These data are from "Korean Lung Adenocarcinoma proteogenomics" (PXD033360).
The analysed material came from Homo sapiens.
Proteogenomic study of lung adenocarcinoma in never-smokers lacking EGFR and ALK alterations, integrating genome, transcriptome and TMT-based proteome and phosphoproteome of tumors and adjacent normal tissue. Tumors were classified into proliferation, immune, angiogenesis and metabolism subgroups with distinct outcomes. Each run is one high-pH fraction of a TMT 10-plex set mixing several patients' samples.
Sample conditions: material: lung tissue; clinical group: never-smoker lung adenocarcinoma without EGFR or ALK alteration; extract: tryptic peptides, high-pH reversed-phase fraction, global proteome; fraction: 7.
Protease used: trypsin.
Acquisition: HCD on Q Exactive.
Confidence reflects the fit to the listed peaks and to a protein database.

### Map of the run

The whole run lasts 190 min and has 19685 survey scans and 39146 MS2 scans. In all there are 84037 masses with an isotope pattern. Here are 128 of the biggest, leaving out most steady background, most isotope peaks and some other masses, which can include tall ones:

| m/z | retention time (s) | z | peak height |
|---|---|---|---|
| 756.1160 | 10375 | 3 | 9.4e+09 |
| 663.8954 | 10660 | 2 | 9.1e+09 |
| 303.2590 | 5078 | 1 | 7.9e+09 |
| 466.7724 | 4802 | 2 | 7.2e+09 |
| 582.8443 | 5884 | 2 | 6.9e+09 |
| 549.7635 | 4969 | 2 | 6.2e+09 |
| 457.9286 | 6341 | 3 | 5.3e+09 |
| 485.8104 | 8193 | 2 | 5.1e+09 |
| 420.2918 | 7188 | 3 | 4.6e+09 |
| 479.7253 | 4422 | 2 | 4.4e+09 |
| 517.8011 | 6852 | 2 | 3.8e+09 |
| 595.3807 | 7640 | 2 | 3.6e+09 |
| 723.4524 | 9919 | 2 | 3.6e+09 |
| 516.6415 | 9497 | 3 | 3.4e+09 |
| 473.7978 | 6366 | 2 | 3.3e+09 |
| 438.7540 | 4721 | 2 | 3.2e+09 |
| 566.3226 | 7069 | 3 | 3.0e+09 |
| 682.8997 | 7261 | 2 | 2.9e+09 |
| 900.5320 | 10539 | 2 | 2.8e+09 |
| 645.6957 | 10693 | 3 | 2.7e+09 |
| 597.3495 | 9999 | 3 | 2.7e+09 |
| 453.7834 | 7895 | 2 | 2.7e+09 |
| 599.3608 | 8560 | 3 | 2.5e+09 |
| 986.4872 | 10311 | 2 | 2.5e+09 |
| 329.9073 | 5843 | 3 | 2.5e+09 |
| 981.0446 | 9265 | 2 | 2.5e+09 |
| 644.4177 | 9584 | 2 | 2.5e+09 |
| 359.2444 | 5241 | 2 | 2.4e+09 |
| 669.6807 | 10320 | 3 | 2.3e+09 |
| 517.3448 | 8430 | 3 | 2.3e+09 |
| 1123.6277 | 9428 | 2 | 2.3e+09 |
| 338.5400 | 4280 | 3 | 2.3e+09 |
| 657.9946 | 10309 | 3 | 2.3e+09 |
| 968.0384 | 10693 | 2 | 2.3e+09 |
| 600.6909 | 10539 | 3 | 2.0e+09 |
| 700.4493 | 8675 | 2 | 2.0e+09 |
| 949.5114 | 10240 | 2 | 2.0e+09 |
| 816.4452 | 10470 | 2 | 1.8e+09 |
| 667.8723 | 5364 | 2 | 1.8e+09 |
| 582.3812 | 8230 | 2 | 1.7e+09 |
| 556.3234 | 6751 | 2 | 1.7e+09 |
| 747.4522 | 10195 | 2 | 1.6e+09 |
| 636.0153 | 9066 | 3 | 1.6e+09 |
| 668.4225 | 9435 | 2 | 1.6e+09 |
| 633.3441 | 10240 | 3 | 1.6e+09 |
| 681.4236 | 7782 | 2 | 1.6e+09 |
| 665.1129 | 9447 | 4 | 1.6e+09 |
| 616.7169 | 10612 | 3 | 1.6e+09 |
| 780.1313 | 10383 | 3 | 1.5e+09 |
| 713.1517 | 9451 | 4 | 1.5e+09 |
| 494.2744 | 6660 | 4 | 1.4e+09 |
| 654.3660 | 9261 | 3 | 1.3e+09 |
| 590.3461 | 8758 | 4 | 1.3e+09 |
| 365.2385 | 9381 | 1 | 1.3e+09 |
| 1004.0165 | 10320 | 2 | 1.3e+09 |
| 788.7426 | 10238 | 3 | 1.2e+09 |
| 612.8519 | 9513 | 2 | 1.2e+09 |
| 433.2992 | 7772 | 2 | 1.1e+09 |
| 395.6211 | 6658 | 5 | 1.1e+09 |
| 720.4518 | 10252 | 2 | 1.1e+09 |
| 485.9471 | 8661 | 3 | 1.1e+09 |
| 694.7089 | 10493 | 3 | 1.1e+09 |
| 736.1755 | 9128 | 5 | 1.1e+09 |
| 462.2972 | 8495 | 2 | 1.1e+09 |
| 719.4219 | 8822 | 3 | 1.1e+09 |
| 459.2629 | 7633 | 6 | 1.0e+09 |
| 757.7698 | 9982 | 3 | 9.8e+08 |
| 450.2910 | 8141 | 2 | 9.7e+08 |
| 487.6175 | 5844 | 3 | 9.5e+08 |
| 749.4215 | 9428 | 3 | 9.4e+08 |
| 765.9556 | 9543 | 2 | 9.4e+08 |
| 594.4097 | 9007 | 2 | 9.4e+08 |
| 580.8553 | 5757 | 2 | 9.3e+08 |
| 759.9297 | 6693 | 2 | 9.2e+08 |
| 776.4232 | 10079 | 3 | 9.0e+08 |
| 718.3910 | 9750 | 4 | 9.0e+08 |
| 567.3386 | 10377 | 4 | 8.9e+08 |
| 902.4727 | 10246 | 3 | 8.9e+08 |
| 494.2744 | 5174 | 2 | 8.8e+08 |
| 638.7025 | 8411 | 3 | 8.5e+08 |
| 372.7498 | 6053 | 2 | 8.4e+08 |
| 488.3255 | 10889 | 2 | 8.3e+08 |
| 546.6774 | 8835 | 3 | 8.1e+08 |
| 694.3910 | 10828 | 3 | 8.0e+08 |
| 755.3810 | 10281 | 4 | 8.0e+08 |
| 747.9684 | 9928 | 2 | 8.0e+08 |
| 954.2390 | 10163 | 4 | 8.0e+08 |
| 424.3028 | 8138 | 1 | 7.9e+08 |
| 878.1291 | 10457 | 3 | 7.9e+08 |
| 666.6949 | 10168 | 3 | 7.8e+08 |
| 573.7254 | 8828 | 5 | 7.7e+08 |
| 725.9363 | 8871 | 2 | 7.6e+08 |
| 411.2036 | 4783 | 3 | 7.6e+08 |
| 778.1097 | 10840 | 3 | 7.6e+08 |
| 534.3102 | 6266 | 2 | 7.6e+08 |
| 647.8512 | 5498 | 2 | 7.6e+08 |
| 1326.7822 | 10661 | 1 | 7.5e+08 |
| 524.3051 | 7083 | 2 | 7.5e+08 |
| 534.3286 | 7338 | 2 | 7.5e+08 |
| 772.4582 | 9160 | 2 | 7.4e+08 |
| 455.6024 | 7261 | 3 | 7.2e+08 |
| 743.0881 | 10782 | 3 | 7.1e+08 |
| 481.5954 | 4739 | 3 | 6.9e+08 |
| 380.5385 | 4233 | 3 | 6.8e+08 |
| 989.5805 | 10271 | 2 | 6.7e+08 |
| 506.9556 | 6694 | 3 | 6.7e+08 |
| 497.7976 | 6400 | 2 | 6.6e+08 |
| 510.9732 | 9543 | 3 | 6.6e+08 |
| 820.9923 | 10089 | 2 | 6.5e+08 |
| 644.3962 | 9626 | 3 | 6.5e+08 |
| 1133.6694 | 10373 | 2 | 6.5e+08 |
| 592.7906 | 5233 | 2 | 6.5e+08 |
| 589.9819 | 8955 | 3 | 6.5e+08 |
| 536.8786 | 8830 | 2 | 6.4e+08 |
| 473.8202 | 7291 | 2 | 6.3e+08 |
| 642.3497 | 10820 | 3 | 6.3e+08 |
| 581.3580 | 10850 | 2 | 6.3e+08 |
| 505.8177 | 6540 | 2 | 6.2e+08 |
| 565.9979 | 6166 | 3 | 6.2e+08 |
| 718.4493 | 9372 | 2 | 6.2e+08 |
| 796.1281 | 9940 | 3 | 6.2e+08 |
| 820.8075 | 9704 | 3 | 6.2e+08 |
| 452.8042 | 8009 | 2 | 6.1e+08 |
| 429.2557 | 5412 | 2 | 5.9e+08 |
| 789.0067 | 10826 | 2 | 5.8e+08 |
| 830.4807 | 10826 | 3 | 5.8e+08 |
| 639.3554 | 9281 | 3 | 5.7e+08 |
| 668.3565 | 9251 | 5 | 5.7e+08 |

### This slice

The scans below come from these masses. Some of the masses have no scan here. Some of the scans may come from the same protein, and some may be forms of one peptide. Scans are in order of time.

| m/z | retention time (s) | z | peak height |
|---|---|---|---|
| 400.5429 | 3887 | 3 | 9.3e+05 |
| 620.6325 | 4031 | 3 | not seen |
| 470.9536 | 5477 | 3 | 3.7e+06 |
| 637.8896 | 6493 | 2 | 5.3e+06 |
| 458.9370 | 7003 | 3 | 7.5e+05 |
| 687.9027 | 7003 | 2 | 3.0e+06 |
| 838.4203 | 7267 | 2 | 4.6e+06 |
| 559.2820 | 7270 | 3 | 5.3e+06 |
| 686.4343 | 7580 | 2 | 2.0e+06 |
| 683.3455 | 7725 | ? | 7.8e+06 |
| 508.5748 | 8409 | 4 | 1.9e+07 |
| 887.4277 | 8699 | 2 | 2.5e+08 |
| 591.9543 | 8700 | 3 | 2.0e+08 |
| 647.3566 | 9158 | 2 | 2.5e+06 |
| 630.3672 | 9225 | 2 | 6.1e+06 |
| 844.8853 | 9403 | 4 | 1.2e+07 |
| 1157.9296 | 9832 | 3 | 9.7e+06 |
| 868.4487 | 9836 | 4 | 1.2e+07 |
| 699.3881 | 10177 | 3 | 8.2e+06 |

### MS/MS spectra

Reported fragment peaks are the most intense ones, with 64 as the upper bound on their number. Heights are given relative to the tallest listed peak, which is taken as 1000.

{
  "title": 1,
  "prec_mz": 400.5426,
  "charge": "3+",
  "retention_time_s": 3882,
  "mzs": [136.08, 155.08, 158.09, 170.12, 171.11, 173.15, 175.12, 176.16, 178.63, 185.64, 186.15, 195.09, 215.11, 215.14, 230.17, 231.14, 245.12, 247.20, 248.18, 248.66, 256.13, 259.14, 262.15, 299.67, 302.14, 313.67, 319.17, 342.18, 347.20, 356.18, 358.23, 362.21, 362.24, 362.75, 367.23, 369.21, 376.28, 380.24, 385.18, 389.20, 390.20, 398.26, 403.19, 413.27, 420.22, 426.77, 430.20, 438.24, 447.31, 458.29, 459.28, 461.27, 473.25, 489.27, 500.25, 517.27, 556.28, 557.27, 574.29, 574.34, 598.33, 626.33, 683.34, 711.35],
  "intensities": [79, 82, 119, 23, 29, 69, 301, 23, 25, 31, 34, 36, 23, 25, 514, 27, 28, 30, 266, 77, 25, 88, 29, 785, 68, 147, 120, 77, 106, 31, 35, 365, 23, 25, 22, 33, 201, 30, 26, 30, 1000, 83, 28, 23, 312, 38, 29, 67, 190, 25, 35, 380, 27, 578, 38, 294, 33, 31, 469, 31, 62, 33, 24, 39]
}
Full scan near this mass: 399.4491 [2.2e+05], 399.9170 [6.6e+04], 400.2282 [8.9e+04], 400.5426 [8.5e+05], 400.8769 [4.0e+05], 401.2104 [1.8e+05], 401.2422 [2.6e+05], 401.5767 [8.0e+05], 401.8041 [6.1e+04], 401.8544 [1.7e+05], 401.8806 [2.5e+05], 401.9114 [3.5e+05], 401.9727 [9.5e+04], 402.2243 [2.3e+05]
Annotation: 175.12 (y1), 262.15 (y2), 319.17 (y3), 420.22 (y4), 517.27 (y5), 259.14 (y5++), 574.29 (y6), 711.35 (y7), 356.18 (y7++), 390.20 (b1), 489.27 (b2), 626.33 (b3), 313.67 (b3++), 683.34 (b4), 342.18 (b4++), 158.09 (y1-NH3), 245.12 (y2-NH3), 302.14 (y3-NH3), 403.19 (y4-NH3), 500.25 (y5-NH3), 556.28 (y6-H2O), 557.27 (y6-NH3), 362.21 (a1), 461.27 (a2), 598.33 (a3), 155.08 (int GP), 195.09 (int HG), 256.13 (int GPT), 230.17 (tag ion)
Top hit: [+229.1629]-C[+57.0215]VHGPTGSR
Estimated probability: 0.99

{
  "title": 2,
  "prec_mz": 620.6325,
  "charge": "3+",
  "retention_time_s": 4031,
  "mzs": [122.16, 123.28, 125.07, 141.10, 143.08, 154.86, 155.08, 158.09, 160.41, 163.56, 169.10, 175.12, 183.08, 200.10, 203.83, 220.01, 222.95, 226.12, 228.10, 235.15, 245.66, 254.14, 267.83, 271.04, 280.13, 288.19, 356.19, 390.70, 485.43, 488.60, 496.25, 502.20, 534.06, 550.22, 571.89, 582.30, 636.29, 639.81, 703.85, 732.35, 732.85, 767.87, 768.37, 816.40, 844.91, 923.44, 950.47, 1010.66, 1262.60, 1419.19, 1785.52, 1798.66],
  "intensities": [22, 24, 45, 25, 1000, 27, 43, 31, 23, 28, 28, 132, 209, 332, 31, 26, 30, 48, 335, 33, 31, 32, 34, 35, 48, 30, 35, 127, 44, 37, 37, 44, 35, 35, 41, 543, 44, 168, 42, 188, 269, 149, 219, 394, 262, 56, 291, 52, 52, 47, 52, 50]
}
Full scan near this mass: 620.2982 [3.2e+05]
Annotation: none
Top hit: unidentified

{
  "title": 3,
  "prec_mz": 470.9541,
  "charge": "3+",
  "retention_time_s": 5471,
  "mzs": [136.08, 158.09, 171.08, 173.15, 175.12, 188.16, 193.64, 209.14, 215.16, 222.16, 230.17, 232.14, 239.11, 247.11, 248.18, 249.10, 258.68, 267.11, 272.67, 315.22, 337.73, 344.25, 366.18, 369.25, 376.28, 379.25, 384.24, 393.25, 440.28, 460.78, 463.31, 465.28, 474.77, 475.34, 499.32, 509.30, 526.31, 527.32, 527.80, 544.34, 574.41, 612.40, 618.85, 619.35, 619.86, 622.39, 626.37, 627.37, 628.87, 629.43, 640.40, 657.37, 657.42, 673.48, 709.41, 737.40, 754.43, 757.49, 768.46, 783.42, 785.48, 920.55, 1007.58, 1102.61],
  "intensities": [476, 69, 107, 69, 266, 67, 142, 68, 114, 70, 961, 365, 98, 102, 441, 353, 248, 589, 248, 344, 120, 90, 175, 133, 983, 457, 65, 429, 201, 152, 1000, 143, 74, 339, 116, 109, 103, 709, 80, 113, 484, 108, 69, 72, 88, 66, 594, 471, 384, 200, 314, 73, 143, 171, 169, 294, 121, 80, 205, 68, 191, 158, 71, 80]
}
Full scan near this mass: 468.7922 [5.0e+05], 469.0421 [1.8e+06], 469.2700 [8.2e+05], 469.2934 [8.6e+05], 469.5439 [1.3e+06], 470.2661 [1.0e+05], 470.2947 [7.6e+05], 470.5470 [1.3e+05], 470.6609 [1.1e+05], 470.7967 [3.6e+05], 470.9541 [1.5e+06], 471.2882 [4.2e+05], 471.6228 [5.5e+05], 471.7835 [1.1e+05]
Annotation: 376.28 (y1), 463.31 (y2), 626.37 (y3), 754.43 (y4), 193.64 (b1++), 544.34 (b3), 272.67 (b3++), 657.42 (b4), 785.48 (b5), 393.25 (b5++), 474.77 (b6++), 737.40 (y4-NH3), 440.28 (b2-NH3), 527.32 (b3-NH3), 640.40 (b4-NH3), 768.46 (b5-NH3), 384.24 (b5-H2O++), 629.43 (a4), 757.49 (a5), 465.28 (precursor-NH3+++), 136.08 (Y immonium), 230.17 (tag ion)
Top hit: [+229.1629]-RASIQYSK[+229.1629]
Estimated probability: 0.99

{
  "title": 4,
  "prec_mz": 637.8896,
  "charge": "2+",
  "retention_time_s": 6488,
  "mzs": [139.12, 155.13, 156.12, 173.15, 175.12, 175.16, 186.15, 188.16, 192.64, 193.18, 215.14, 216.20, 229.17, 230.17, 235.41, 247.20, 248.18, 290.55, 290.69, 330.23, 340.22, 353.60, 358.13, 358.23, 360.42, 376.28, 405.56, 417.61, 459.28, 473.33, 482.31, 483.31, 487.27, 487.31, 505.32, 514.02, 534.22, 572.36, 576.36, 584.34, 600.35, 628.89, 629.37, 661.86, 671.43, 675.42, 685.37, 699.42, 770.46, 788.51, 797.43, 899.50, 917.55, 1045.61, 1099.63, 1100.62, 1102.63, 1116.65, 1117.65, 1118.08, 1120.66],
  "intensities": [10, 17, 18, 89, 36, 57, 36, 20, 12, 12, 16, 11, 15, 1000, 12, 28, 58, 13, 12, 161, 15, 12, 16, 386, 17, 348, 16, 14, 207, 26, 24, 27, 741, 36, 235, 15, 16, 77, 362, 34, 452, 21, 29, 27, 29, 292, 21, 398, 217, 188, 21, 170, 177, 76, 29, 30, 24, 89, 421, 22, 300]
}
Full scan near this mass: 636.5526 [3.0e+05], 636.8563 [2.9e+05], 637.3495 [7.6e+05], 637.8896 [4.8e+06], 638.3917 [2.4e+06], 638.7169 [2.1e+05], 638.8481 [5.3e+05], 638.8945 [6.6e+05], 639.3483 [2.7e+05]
Annotation: 376.28 (y1), 505.32 (y2), 576.36 (y3), 675.42 (y4), 788.51 (y5), 917.55 (y6), 459.28 (y6++), 358.23 (b1), 487.27 (b2), 600.35 (b3), 699.42 (b4), 770.46 (b5), 899.50 (b6), 487.31 (y2-H2O), 330.23 (a1), 572.36 (a3), 671.43 (a4), 628.89 (precursor-H2O++), 629.37 (precursor-NH3++), 230.17 (tag ion)
Top hit: [+229.1629]-QEIVAEK[+229.1629]
Estimated probability: 0.99

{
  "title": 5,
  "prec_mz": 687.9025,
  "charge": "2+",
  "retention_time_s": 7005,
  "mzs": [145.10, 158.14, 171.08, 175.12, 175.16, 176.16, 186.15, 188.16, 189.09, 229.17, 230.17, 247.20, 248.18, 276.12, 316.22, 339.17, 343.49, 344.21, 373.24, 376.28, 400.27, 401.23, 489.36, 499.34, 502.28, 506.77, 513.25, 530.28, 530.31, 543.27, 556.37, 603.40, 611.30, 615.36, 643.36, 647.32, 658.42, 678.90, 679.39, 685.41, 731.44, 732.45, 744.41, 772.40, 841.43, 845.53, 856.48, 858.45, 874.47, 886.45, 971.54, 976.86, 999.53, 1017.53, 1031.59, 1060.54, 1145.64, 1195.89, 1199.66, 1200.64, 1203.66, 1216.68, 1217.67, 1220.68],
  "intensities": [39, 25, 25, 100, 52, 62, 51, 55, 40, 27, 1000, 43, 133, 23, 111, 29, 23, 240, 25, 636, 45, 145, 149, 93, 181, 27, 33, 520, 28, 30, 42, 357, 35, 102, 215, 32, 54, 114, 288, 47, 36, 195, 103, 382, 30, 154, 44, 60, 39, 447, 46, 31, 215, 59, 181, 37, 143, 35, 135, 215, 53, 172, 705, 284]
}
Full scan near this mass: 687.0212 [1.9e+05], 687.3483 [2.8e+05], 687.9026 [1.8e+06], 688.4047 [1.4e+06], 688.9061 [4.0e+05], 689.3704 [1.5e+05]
Annotation: 376.28 (y1), 489.36 (y2), 603.40 (y3), 732.45 (y4), 845.53 (y5), 1031.59 (y7), 344.21 (b1), 401.23 (b2), 530.28 (b3), 643.36 (b4), 772.40 (b5), 886.45 (b6), 999.53 (b7), 513.25 (b3-NH3), 316.22 (a1), 373.24 (a2), 502.28 (a3), 615.36 (a4), 744.41 (a5), 858.45 (a6), 971.54 (a7), 678.90 (precursor-H2O++), 679.39 (precursor-NH3++), 230.17 (tag ion)
Top hit: [+229.1629]-NGELENIK[+229.1629]
Estimated probability: 0.99

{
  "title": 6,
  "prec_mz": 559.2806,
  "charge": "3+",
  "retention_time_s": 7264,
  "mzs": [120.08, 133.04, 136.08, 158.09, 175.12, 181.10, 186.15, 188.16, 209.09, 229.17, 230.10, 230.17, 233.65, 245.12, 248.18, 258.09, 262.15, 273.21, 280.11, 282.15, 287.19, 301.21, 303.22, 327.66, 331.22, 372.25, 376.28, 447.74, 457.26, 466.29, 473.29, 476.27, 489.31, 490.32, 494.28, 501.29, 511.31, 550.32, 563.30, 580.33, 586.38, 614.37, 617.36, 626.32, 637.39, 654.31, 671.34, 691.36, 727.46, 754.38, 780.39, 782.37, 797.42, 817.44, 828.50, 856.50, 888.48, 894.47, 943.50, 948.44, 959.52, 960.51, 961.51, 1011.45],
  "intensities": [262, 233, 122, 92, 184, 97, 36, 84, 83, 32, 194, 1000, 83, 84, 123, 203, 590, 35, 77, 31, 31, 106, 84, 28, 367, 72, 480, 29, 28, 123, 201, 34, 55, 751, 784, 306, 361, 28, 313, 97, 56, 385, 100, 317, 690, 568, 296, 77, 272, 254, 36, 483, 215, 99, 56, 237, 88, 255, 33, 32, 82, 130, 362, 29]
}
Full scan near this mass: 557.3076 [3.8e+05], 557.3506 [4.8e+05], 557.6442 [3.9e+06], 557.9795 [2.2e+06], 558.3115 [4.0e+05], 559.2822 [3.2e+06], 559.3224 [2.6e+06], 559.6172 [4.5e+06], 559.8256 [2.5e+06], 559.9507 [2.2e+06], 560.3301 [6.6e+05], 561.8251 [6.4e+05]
Annotation: 376.28 (y1), 490.32 (y2), 637.39 (y3), 797.42 (y4), 894.47 (y5), 447.74 (y5++), 331.22 (b1), 494.28 (b2), 654.31 (b3), 782.37 (b4), 473.29 (y2-NH3), 780.39 (y4-NH3), 476.27 (b2-H2O), 303.22 (a1), 466.29 (a2), 626.32 (a3), 754.38 (a4), 230.10 (int PC[+57.0215]-CO), 258.09 (int PC[+57.0215]), 120.08 (F immonium), 133.04 (C(cam) immonium), 136.08 (Y immonium), 230.17 (tag ion)
Top hit: [+229.1629]-TYC[+57.0215]QPC[+57.0215]FNK[+229.1629]
Estimated probability: 0.99

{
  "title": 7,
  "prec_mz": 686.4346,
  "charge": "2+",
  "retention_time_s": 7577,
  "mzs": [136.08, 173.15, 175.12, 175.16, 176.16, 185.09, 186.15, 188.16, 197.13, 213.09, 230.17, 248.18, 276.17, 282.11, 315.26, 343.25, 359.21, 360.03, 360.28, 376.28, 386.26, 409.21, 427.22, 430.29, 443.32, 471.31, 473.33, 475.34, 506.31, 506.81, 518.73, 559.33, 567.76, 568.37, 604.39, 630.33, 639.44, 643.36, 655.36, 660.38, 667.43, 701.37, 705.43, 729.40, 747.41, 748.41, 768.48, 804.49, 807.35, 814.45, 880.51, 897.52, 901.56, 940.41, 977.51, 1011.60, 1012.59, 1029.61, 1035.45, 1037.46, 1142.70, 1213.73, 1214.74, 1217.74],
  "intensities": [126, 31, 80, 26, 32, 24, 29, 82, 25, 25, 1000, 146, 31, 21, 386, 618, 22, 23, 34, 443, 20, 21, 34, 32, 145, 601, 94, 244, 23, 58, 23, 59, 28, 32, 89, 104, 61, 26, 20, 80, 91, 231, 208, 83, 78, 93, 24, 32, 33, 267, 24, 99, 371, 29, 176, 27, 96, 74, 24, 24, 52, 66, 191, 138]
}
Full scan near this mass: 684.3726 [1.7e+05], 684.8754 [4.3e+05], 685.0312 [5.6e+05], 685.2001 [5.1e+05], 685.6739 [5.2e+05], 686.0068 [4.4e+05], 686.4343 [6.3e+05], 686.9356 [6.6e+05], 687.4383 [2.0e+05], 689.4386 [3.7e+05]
Annotation: 376.28 (y1), 475.34 (y2), 604.39 (y3), 705.43 (y4), 804.49 (y5), 901.56 (y6), 1029.61 (y7), 343.25 (b1), 471.31 (b2), 568.37 (b3), 667.43 (b4), 768.48 (b5), 897.52 (b6), 1011.60 (y7-H2O), 1012.59 (y7-NH3), 506.31 (y7-H2O++), 315.26 (a1), 443.32 (a2), 639.44 (a4), 197.13 (int PV), 427.22 (int PVTE), 230.17 (tag ion)
Top hit: [+229.1629]-LQPVTEVK[+229.1629]
Estimated probability: 0.99

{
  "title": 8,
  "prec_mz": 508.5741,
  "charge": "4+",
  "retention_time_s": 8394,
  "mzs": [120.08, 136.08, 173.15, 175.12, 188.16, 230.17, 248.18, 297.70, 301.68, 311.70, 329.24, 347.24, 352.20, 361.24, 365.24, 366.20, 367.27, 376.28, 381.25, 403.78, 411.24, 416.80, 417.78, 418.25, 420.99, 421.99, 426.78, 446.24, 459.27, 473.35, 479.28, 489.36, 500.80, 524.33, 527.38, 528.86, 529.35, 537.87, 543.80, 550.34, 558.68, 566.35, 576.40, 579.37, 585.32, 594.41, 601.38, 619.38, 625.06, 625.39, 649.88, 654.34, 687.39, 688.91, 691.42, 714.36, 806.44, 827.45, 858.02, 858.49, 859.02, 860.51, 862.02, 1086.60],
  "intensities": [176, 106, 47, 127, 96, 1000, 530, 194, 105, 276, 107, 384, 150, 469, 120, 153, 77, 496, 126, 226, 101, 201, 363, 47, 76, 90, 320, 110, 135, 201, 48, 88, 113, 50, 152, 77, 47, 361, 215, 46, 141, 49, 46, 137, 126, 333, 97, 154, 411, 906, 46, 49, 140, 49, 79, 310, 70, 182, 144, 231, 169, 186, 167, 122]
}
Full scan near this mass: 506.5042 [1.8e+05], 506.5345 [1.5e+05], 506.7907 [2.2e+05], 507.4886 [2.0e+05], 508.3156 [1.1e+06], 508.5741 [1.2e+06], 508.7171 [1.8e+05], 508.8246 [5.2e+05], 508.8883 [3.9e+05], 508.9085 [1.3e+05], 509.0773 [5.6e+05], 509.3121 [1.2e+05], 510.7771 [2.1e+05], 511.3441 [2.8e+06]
Annotation: 376.28 (y1), 367.27 (y2++), 416.80 (y3++), 473.35 (y4++), 537.87 (y5++), 594.41 (y6++), 529.35 (y9+++), 446.24 (b2), 301.68 (b3++), 366.20 (b4++), 479.28 (b6++), 1086.60 (b7), 543.80 (b7++), 649.88 (b9++), 528.86 (y5-H2O++), 585.32 (b3-NH3), 714.36 (b4-NH3), 827.45 (b5-NH3), 418.25 (a2), 230.17 (tag ion)
Top hit: [+229.1629]-SERELLEIVK[+229.1629]K[+229.1629]
Estimated probability: 0.99

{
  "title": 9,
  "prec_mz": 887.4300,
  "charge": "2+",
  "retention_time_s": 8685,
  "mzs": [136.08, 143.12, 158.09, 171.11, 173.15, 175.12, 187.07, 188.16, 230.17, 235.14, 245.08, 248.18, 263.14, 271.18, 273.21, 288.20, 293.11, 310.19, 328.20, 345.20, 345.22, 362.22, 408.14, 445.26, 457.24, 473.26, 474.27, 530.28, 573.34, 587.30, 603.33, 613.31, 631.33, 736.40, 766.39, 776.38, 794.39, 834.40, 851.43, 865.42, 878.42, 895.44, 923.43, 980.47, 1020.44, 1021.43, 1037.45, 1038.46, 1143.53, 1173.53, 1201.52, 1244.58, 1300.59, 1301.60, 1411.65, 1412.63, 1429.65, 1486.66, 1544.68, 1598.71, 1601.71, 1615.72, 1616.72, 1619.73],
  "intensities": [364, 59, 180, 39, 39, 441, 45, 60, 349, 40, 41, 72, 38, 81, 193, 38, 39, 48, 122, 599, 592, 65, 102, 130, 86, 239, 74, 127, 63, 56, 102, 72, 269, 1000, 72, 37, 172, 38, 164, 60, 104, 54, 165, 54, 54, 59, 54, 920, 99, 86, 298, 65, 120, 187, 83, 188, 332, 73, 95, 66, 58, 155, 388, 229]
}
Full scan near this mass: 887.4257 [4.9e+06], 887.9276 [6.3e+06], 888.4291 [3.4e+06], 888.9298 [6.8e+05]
Annotation: 175.12 (y1), 288.20 (y2), 345.22 (y3), 474.27 (y4), 573.34 (y5), 736.40 (y6), 851.43 (y7), 980.47 (y8), 1143.53 (y9), 1244.58 (y10), 1301.60 (y11), 345.20 (b1), 473.26 (b2), 530.28 (b3), 631.33 (b4), 794.39 (b5), 923.43 (b6), 1038.46 (b7), 1201.52 (b8), 1300.59 (b9), 1486.66 (b11), 158.09 (y1-NH3), 271.18 (y2-NH3), 328.20 (y3-NH3), 457.24 (y4-NH3), 834.40 (y7-NH3), 613.31 (b4-H2O), 776.38 (b5-H2O), 1020.44 (b7-H2O), 1021.43 (b7-NH3), 445.26 (a2), 603.33 (a4), 766.39 (a5), 895.44 (a6), 1173.53 (a8), 878.42 (precursor-H2O++), 143.12 (int GL-CO), 171.11 (int GL), 187.07 (int EG), 235.14 (int YV-CO), 245.08 (int ED), 263.14 (int YV), 293.11 (int YE), 408.14 (int YED), 136.08 (Y immonium), 230.17 (tag ion)
Top hit: [+229.1629]-DQGTYEDYVEGLR
Estimated probability: 0.99

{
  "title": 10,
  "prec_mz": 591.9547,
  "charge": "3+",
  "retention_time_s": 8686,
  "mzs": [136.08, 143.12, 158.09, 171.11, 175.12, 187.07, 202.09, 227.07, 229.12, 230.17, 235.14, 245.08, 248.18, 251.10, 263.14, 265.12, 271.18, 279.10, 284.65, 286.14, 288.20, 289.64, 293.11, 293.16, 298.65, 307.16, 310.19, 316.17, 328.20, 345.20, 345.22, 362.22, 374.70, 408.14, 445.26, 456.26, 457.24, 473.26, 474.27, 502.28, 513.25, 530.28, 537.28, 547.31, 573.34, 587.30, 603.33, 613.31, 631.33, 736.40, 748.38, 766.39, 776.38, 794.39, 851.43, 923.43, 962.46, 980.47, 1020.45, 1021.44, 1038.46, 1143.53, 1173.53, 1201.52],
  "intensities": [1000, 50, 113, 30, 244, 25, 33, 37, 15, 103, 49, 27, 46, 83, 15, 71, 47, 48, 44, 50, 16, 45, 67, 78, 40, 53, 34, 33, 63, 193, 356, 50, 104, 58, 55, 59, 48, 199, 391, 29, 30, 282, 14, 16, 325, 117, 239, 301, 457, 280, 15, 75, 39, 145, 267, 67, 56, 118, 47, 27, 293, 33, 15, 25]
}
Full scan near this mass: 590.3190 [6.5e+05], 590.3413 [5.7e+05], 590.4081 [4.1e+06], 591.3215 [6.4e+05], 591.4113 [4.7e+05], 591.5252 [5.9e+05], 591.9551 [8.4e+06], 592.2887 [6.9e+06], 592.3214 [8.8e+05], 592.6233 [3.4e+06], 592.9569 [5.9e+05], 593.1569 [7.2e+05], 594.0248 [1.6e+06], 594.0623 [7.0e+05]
The same neutral mass as scan 9, at another charge and at about the same time. Shared peaks include scan 9's y2, y3, y4, y5, y6, y7, y8 and y9.
Annotation: 175.12 (y1), 288.20 (y2), 345.22 (y3), 474.27 (y4), 573.34 (y5), 736.40 (y6), 851.43 (y7), 980.47 (y8), 1143.53 (y9), 345.20 (b1), 473.26 (b2), 530.28 (b3), 631.33 (b4), 794.39 (b5), 923.43 (b6), 1038.46 (b7), 1201.52 (b8), 158.09 (y1-NH3), 271.18 (y2-NH3), 328.20 (y3-NH3), 456.26 (y4-H2O), 457.24 (y4-NH3), 962.46 (y8-H2O), 513.25 (b3-NH3), 613.31 (b4-H2O), 776.38 (b5-H2O), 1020.45 (b7-H2O), 1021.44 (b7-NH3), 445.26 (a2), 502.28 (a3), 603.33 (a4), 766.39 (a5), 1173.53 (a8), 143.12 (int GL-CO), 171.11 (int GL), 187.07 (int EG), 227.07 (int ED-H2O), 229.12 (int VE), 235.14 (int YV-CO), 245.08 (int ED), 251.10 (int DY-CO), 263.14 (int YV), 265.12 (int TY), 279.10 (int DY), 286.14 (int VEG), 293.11 (int YE), 408.14 (int YED), 136.08 (Y immonium), 230.17 (tag ion)
Top hit: [+229.1629]-DQGTYEDYVEGLR
Estimated probability: 0.99

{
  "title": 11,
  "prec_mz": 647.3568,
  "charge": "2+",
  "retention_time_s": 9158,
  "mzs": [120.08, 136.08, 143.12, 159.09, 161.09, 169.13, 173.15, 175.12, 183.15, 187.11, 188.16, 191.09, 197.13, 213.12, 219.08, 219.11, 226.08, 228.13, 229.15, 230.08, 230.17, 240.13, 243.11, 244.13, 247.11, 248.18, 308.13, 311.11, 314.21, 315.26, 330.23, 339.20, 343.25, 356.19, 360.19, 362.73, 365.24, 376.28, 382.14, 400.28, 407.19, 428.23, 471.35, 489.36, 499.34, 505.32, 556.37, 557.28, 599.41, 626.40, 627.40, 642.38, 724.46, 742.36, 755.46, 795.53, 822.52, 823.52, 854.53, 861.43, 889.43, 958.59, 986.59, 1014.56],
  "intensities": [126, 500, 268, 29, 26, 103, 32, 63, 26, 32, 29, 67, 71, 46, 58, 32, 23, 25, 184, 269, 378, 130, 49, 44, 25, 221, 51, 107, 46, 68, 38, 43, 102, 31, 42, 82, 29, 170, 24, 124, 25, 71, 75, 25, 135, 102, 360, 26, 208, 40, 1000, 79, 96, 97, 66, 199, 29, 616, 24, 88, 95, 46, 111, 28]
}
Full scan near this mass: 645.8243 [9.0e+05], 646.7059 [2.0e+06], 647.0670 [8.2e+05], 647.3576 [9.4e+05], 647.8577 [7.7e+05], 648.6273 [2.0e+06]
Annotation: 161.09 (y2), 308.13 (y3), 343.25 (b1), 400.28 (b2), 499.34 (b3), 556.37 (b4), 627.40 (b5), 724.46 (b6), 823.52 (b7), 986.59 (b8), 244.13 (y3-CH4SO), 407.19 (y4-CH4SO), 315.26 (a1), 471.35 (a3), 599.41 (a5), 795.53 (a7), 958.59 (a8), 169.13 (int PV-CO), 191.09 (int M[+15.9949]A-CO), 197.13 (int PV), 219.08 (int M[+15.9949]A), 228.13 (int VGA), 311.11 (int YM[+15.9949]), 360.19 (int PVY), 382.14 (int YM[+15.9949]A), 136.08 (Y immonium), 230.17 (tag ion)
Top hit: [+229.1629]-IGVGAPVYM[+15.9949]AA
Estimated probability: 0.99

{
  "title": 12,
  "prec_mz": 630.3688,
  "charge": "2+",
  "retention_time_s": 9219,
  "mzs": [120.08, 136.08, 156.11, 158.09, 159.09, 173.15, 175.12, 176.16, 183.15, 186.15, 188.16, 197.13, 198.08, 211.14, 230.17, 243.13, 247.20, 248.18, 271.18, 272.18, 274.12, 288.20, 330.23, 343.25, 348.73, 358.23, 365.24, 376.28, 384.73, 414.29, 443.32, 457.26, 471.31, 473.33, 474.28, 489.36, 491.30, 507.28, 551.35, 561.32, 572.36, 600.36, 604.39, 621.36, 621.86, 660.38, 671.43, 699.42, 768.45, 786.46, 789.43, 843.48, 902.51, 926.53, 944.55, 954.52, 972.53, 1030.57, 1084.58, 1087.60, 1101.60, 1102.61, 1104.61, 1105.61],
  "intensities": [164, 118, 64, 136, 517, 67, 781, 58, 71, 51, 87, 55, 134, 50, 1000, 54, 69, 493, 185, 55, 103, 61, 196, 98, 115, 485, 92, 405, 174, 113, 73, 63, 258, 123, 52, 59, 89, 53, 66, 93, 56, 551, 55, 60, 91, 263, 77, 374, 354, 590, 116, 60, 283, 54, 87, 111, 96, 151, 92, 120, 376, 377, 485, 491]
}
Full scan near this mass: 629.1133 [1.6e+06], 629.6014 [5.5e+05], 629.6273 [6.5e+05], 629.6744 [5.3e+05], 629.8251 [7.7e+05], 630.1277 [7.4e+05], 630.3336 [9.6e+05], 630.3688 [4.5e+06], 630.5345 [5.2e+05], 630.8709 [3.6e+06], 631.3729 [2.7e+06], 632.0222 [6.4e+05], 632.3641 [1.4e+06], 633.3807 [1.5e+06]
Annotation: 175.12 (y1), 288.20 (y2), 474.28 (y3), 561.32 (y4), 660.38 (y5), 789.43 (y6), 902.51 (y7), 358.23 (b1), 471.31 (b2), 600.36 (b3), 699.42 (b4), 786.46 (b5), 972.53 (b6), 158.09 (y1-NH3), 271.18 (y2-NH3), 457.26 (y3-NH3), 768.45 (b5-H2O), 954.52 (b6-H2O), 330.23 (a1), 443.32 (a2), 572.36 (a3), 671.43 (a4), 944.55 (a6), 621.36 (precursor-H2O++), 621.86 (precursor-NH3++), 243.13 (int IQ[+0.9840]), 274.12 (int SW), 159.09 (W immonium), 230.17 (tag ion)
Top hit: [+229.1629]-QIQ[+0.9840]VSWLR
Estimated probability: 0.99

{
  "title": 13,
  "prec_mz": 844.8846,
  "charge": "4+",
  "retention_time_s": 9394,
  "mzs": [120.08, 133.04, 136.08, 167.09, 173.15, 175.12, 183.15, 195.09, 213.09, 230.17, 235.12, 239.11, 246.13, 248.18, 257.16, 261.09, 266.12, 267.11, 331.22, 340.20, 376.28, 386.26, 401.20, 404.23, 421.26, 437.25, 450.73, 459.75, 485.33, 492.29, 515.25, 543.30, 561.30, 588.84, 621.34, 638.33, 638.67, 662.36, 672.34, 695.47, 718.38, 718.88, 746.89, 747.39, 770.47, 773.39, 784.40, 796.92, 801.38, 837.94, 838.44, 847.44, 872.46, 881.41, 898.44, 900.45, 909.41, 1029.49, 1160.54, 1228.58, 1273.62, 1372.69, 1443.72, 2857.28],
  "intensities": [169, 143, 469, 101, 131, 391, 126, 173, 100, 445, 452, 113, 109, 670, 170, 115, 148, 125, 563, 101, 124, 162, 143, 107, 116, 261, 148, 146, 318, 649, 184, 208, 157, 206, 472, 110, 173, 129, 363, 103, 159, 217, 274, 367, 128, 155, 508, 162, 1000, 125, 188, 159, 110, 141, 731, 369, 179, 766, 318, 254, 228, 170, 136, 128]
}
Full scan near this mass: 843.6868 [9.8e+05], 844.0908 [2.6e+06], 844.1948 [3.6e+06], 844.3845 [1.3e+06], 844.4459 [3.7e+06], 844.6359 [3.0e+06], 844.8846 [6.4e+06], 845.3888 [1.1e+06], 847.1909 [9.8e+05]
Annotation: 175.12 (y1), 421.26 (y3), 492.29 (y4), 621.34 (y5), 784.40 (y6), 898.44 (y7), 1228.58 (y10), 257.16 (y2-NH3), 404.23 (y3-NH3), 881.41 (y7-NH3), 543.30 (b3-CH4SO), 672.34 (b4-CH4SO), 801.38 (b5-CH4SO), 900.45 (b6-CH4SO), 1029.49 (b7-CH4SO), 1160.54 (b8-CH4SO), 1273.62 (b9-CH4SO), 1372.69 (b10-CH4SO), 1443.72 (b11-CH4SO), 266.12 (int AGH), 120.08 (F immonium), 133.04 (C(cam) immonium), 136.08 (Y immonium), 230.17 (tag ion)
Top hit: [+229.1629]-M[+15.9949]TEEEVEMLVAGHEDSNGC[+57.0215]INYEAFVR with an M+2 precursor
Estimated probability: 0.45
Next best: [+229.1629]-MTEEEVEM[+15.9949]LVAGHEDSNGC[+57.0215]INYEAFVR with an M+2 precursor 0.30; [+229.1629]-M[+15.9949]TEEEVEMLVAGHEDSN[+0.9840]GC[+57.0215]INYEAFVR with an M+1 precursor 0.20

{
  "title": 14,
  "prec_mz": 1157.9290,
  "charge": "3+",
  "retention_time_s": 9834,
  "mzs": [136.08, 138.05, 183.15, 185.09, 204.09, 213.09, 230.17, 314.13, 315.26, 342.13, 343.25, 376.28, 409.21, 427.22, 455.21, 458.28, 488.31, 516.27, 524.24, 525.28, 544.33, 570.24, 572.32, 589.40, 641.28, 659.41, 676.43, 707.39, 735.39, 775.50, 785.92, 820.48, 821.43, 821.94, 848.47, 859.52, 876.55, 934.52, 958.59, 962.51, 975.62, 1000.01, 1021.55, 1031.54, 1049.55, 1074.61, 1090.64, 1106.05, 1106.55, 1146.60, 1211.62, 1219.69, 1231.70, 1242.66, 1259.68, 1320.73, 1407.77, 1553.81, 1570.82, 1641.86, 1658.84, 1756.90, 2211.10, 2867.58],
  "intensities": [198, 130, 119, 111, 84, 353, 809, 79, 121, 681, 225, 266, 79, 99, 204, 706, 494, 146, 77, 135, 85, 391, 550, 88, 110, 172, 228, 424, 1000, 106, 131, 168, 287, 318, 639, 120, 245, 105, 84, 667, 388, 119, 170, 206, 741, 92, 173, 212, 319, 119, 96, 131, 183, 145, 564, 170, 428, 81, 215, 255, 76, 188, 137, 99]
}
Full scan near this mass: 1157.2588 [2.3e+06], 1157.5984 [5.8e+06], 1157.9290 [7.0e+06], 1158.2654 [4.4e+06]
Annotation: 376.28 (y1), 589.40 (y3), 676.43 (y4), 775.50 (y5), 876.55 (y6), 975.62 (y7), 488.31 (y7++), 1090.64 (y8), 1219.69 (y9), 1320.73 (y10), 1407.77 (y11), 1570.82 (y12), 785.92 (y12++), 1641.86 (y13), 821.43 (y13++), 1756.90 (y14), 1000.01 (y16++), 2211.10 (y18), 1106.05 (y18++), 343.25 (b1), 458.28 (b2), 572.32 (b3), 735.39 (b4), 848.47 (b5), 962.51 (b6), 1049.55 (b7), 1146.60 (b8), 1259.68 (b9), 659.41 (y4-NH3), 859.52 (y6-NH3), 958.59 (y7-NH3), 1553.81 (y12-NH3), 1031.54 (b7-H2O), 1242.66 (b9-NH3), 315.26 (a1), 544.33 (a3), 707.39 (a4), 820.48 (a5), 934.52 (a6), 1021.55 (a7), 1231.70 (a9), 185.09 (int SP), 213.09 (int PD), 342.13 (int PDE), 455.21 (int LPDE), 570.24 (int PDEID), 641.28 (int PDEIDA), 136.08 (Y immonium), 230.17 (tag ion), 821.94 (y13++ 13C), 1106.55 (y18++ 13C)
Top hit: [+229.1629]-LDNYLNSPLPDEIDAYSTEDVTVSGRK[+229.1629] with an M+2 precursor
Estimated probability: 0.99

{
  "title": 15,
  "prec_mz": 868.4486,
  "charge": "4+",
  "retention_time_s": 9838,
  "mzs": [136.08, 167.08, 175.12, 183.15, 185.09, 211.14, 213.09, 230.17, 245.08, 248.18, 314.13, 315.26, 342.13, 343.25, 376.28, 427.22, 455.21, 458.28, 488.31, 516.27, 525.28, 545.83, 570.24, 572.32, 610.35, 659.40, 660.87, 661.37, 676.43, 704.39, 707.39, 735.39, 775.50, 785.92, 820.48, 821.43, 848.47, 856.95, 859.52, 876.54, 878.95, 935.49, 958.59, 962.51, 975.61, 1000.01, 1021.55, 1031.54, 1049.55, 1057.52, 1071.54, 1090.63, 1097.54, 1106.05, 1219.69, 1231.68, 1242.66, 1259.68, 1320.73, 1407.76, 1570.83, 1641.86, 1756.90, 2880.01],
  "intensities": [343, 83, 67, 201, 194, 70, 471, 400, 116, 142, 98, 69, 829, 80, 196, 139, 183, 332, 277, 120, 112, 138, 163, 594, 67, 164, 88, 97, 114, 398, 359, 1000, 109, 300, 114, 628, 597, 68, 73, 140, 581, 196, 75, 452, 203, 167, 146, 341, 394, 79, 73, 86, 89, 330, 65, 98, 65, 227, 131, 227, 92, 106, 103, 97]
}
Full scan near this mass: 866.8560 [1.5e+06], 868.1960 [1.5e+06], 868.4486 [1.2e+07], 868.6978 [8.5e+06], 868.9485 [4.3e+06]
Annotation: 376.28 (y1), 676.43 (y4), 775.50 (y5), 876.54 (y6), 975.61 (y7), 488.31 (y7++), 1090.63 (y8), 545.83 (y8++), 1219.69 (y9), 610.35 (y9++), 1320.73 (y10), 660.87 (y10++), 1407.76 (y11), 704.39 (y11++), 1570.83 (y12), 785.92 (y12++), 1641.86 (y13), 821.43 (y13++), 1756.90 (y14), 878.95 (y14++), 935.49 (y15++), 1000.01 (y16++), 1057.52 (y17++), 1106.05 (y18++), 343.25 (b1), 458.28 (b2), 572.32 (b3), 735.39 (b4), 848.47 (b5), 962.51 (b6), 1049.55 (b7), 1259.68 (b9), 659.40 (y4-NH3), 859.52 (y6-NH3), 958.59 (y7-NH3), 1097.54 (y18-NH3++), 1031.54 (b7-H2O), 1242.66 (b9-NH3), 315.26 (a1), 707.39 (a4), 820.48 (a5), 1021.55 (a7), 1231.68 (a9), 167.08 (int SP-H2O), 183.15 (int PL-CO), 185.09 (int SP), 211.14 (int PL), 213.09 (int PD), 245.08 (int DE), 342.13 (int PDE), 455.21 (int LPDE), 570.24 (int PDEID), 136.08 (Y immonium), 230.17 (tag ion), 661.37 (y10++ 13C)
Top hit: [+229.1629]-LDNYLNSPLPDEIDAYSTEDVTVSGRK[+229.1629] with an M+1 precursor
Estimated probability: 0.99

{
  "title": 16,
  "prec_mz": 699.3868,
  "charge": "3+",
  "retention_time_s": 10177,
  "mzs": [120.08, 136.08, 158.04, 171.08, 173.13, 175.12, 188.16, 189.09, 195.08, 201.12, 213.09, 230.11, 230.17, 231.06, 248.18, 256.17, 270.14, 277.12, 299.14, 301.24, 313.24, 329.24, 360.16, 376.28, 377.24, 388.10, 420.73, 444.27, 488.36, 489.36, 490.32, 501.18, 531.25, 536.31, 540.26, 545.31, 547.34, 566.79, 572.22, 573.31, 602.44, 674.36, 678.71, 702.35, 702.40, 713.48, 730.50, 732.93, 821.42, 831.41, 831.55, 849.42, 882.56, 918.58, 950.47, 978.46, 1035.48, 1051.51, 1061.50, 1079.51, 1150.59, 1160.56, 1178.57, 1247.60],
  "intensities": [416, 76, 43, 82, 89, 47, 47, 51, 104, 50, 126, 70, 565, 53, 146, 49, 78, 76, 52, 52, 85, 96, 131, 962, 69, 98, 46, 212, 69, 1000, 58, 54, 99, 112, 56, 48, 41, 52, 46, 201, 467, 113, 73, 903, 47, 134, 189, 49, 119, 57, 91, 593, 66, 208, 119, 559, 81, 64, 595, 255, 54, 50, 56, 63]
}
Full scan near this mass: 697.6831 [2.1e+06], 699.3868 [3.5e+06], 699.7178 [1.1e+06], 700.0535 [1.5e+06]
Annotation: 376.28 (y1), 489.36 (y2), 602.44 (y3), 730.50 (y4), 831.55 (y5), 918.58 (y6), 329.24 (b1), 444.27 (b2), 573.31 (b3), 702.35 (b4), 849.42 (b5), 978.46 (b6), 1079.51 (b7), 1178.57 (b8), 713.48 (y4-NH3), 831.41 (b5-H2O), 1061.50 (b7-H2O), 1160.56 (b8-H2O), 1247.60 (b9-H2O), 301.24 (a1), 545.31 (a3), 674.36 (a4), 821.42 (a5), 950.47 (a6), 1051.51 (a7), 1150.59 (a8), 171.08 (int ST-H2O), 173.13 (int TV-CO), 189.09 (int ST), 201.12 (int TV), 230.11 (int TQ), 277.12 (int EF), 120.08 (F immonium), 230.17 (tag ion)
Top hit: [+229.1629]-VDEEFETVSTQLLK[+229.1629]
Estimated probability: 0.99

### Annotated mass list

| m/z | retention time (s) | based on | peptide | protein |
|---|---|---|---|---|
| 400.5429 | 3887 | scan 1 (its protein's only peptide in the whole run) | [+229.1629]-C[+57.0215]VHGPTGSR | LTBP4 (rests on one peptide) |
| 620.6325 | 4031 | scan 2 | unknown | - |
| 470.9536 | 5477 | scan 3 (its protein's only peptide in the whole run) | [+229.1629]-RASIQYSK[+229.1629] | BST1 (rests on one peptide) |
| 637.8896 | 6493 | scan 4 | [+229.1629]-QEIVAEK[+229.1629] | CORO1C |
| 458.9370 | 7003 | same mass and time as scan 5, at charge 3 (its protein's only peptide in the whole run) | [+229.1629]-NGELENIK[+229.1629] | PAFAH1B2 (rests on one peptide) |
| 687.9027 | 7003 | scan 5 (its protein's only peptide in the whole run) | [+229.1629]-NGELENIK[+229.1629] | PAFAH1B2 (rests on one peptide) |
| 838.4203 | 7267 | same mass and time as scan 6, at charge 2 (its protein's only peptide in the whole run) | [+229.1629]-TYC[+57.0215]QPC[+57.0215]FNK[+229.1629] | LPXN (rests on one peptide) |
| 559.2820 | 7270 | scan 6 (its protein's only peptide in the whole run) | [+229.1629]-TYC[+57.0215]QPC[+57.0215]FNK[+229.1629] | LPXN (rests on one peptide) |
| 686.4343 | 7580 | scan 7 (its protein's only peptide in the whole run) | [+229.1629]-LQPVTEVK[+229.1629] | RALGAPA1 (rests on one peptide) |
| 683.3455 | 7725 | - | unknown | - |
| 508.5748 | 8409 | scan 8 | [+229.1629]-SERELLEIVK[+229.1629]K[+229.1629] | MAT2A |
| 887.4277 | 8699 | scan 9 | [+229.1629]-DQGTYEDYVEGLR | MYL6 |
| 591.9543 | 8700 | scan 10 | [+229.1629]-DQGTYEDYVEGLR | MYL6 |
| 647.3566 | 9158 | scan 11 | [+229.1629]-IGVGAPVYM[+15.9949]AA | MACROH2A1 |
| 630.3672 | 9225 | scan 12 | [+229.1629]-QIQ[+0.9840]VSWLR | IGHM |
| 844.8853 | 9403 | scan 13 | [+229.1629]-M[+15.9949]TEEEVEMLVAGHEDSNGC[+57.0215]INYEAFVR with an M+2 precursor (modification uncertain) | MYL6 |
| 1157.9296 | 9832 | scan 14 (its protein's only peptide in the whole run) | [+229.1629]-LDNYLNSPLPDEIDAYSTEDVTVSGRK[+229.1629] with an M+2 precursor | CLIC6 (rests on one peptide) |
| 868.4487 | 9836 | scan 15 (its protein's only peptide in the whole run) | [+229.1629]-LDNYLNSPLPDEIDAYSTEDVTVSGRK[+229.1629] with an M+1 precursor | CLIC6 (rests on one peptide) |
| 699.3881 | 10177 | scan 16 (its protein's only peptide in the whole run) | [+229.1629]-VDEEFETVSTQLLK[+229.1629] | BICRA (rests on one peptide) |

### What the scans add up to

- Scans 9, 10 and 13: 2 peptides of Myosin light polypeptide 6 (MYL6, P60660). These scans cover residues 82-94 and 120-146 of its 151 residues.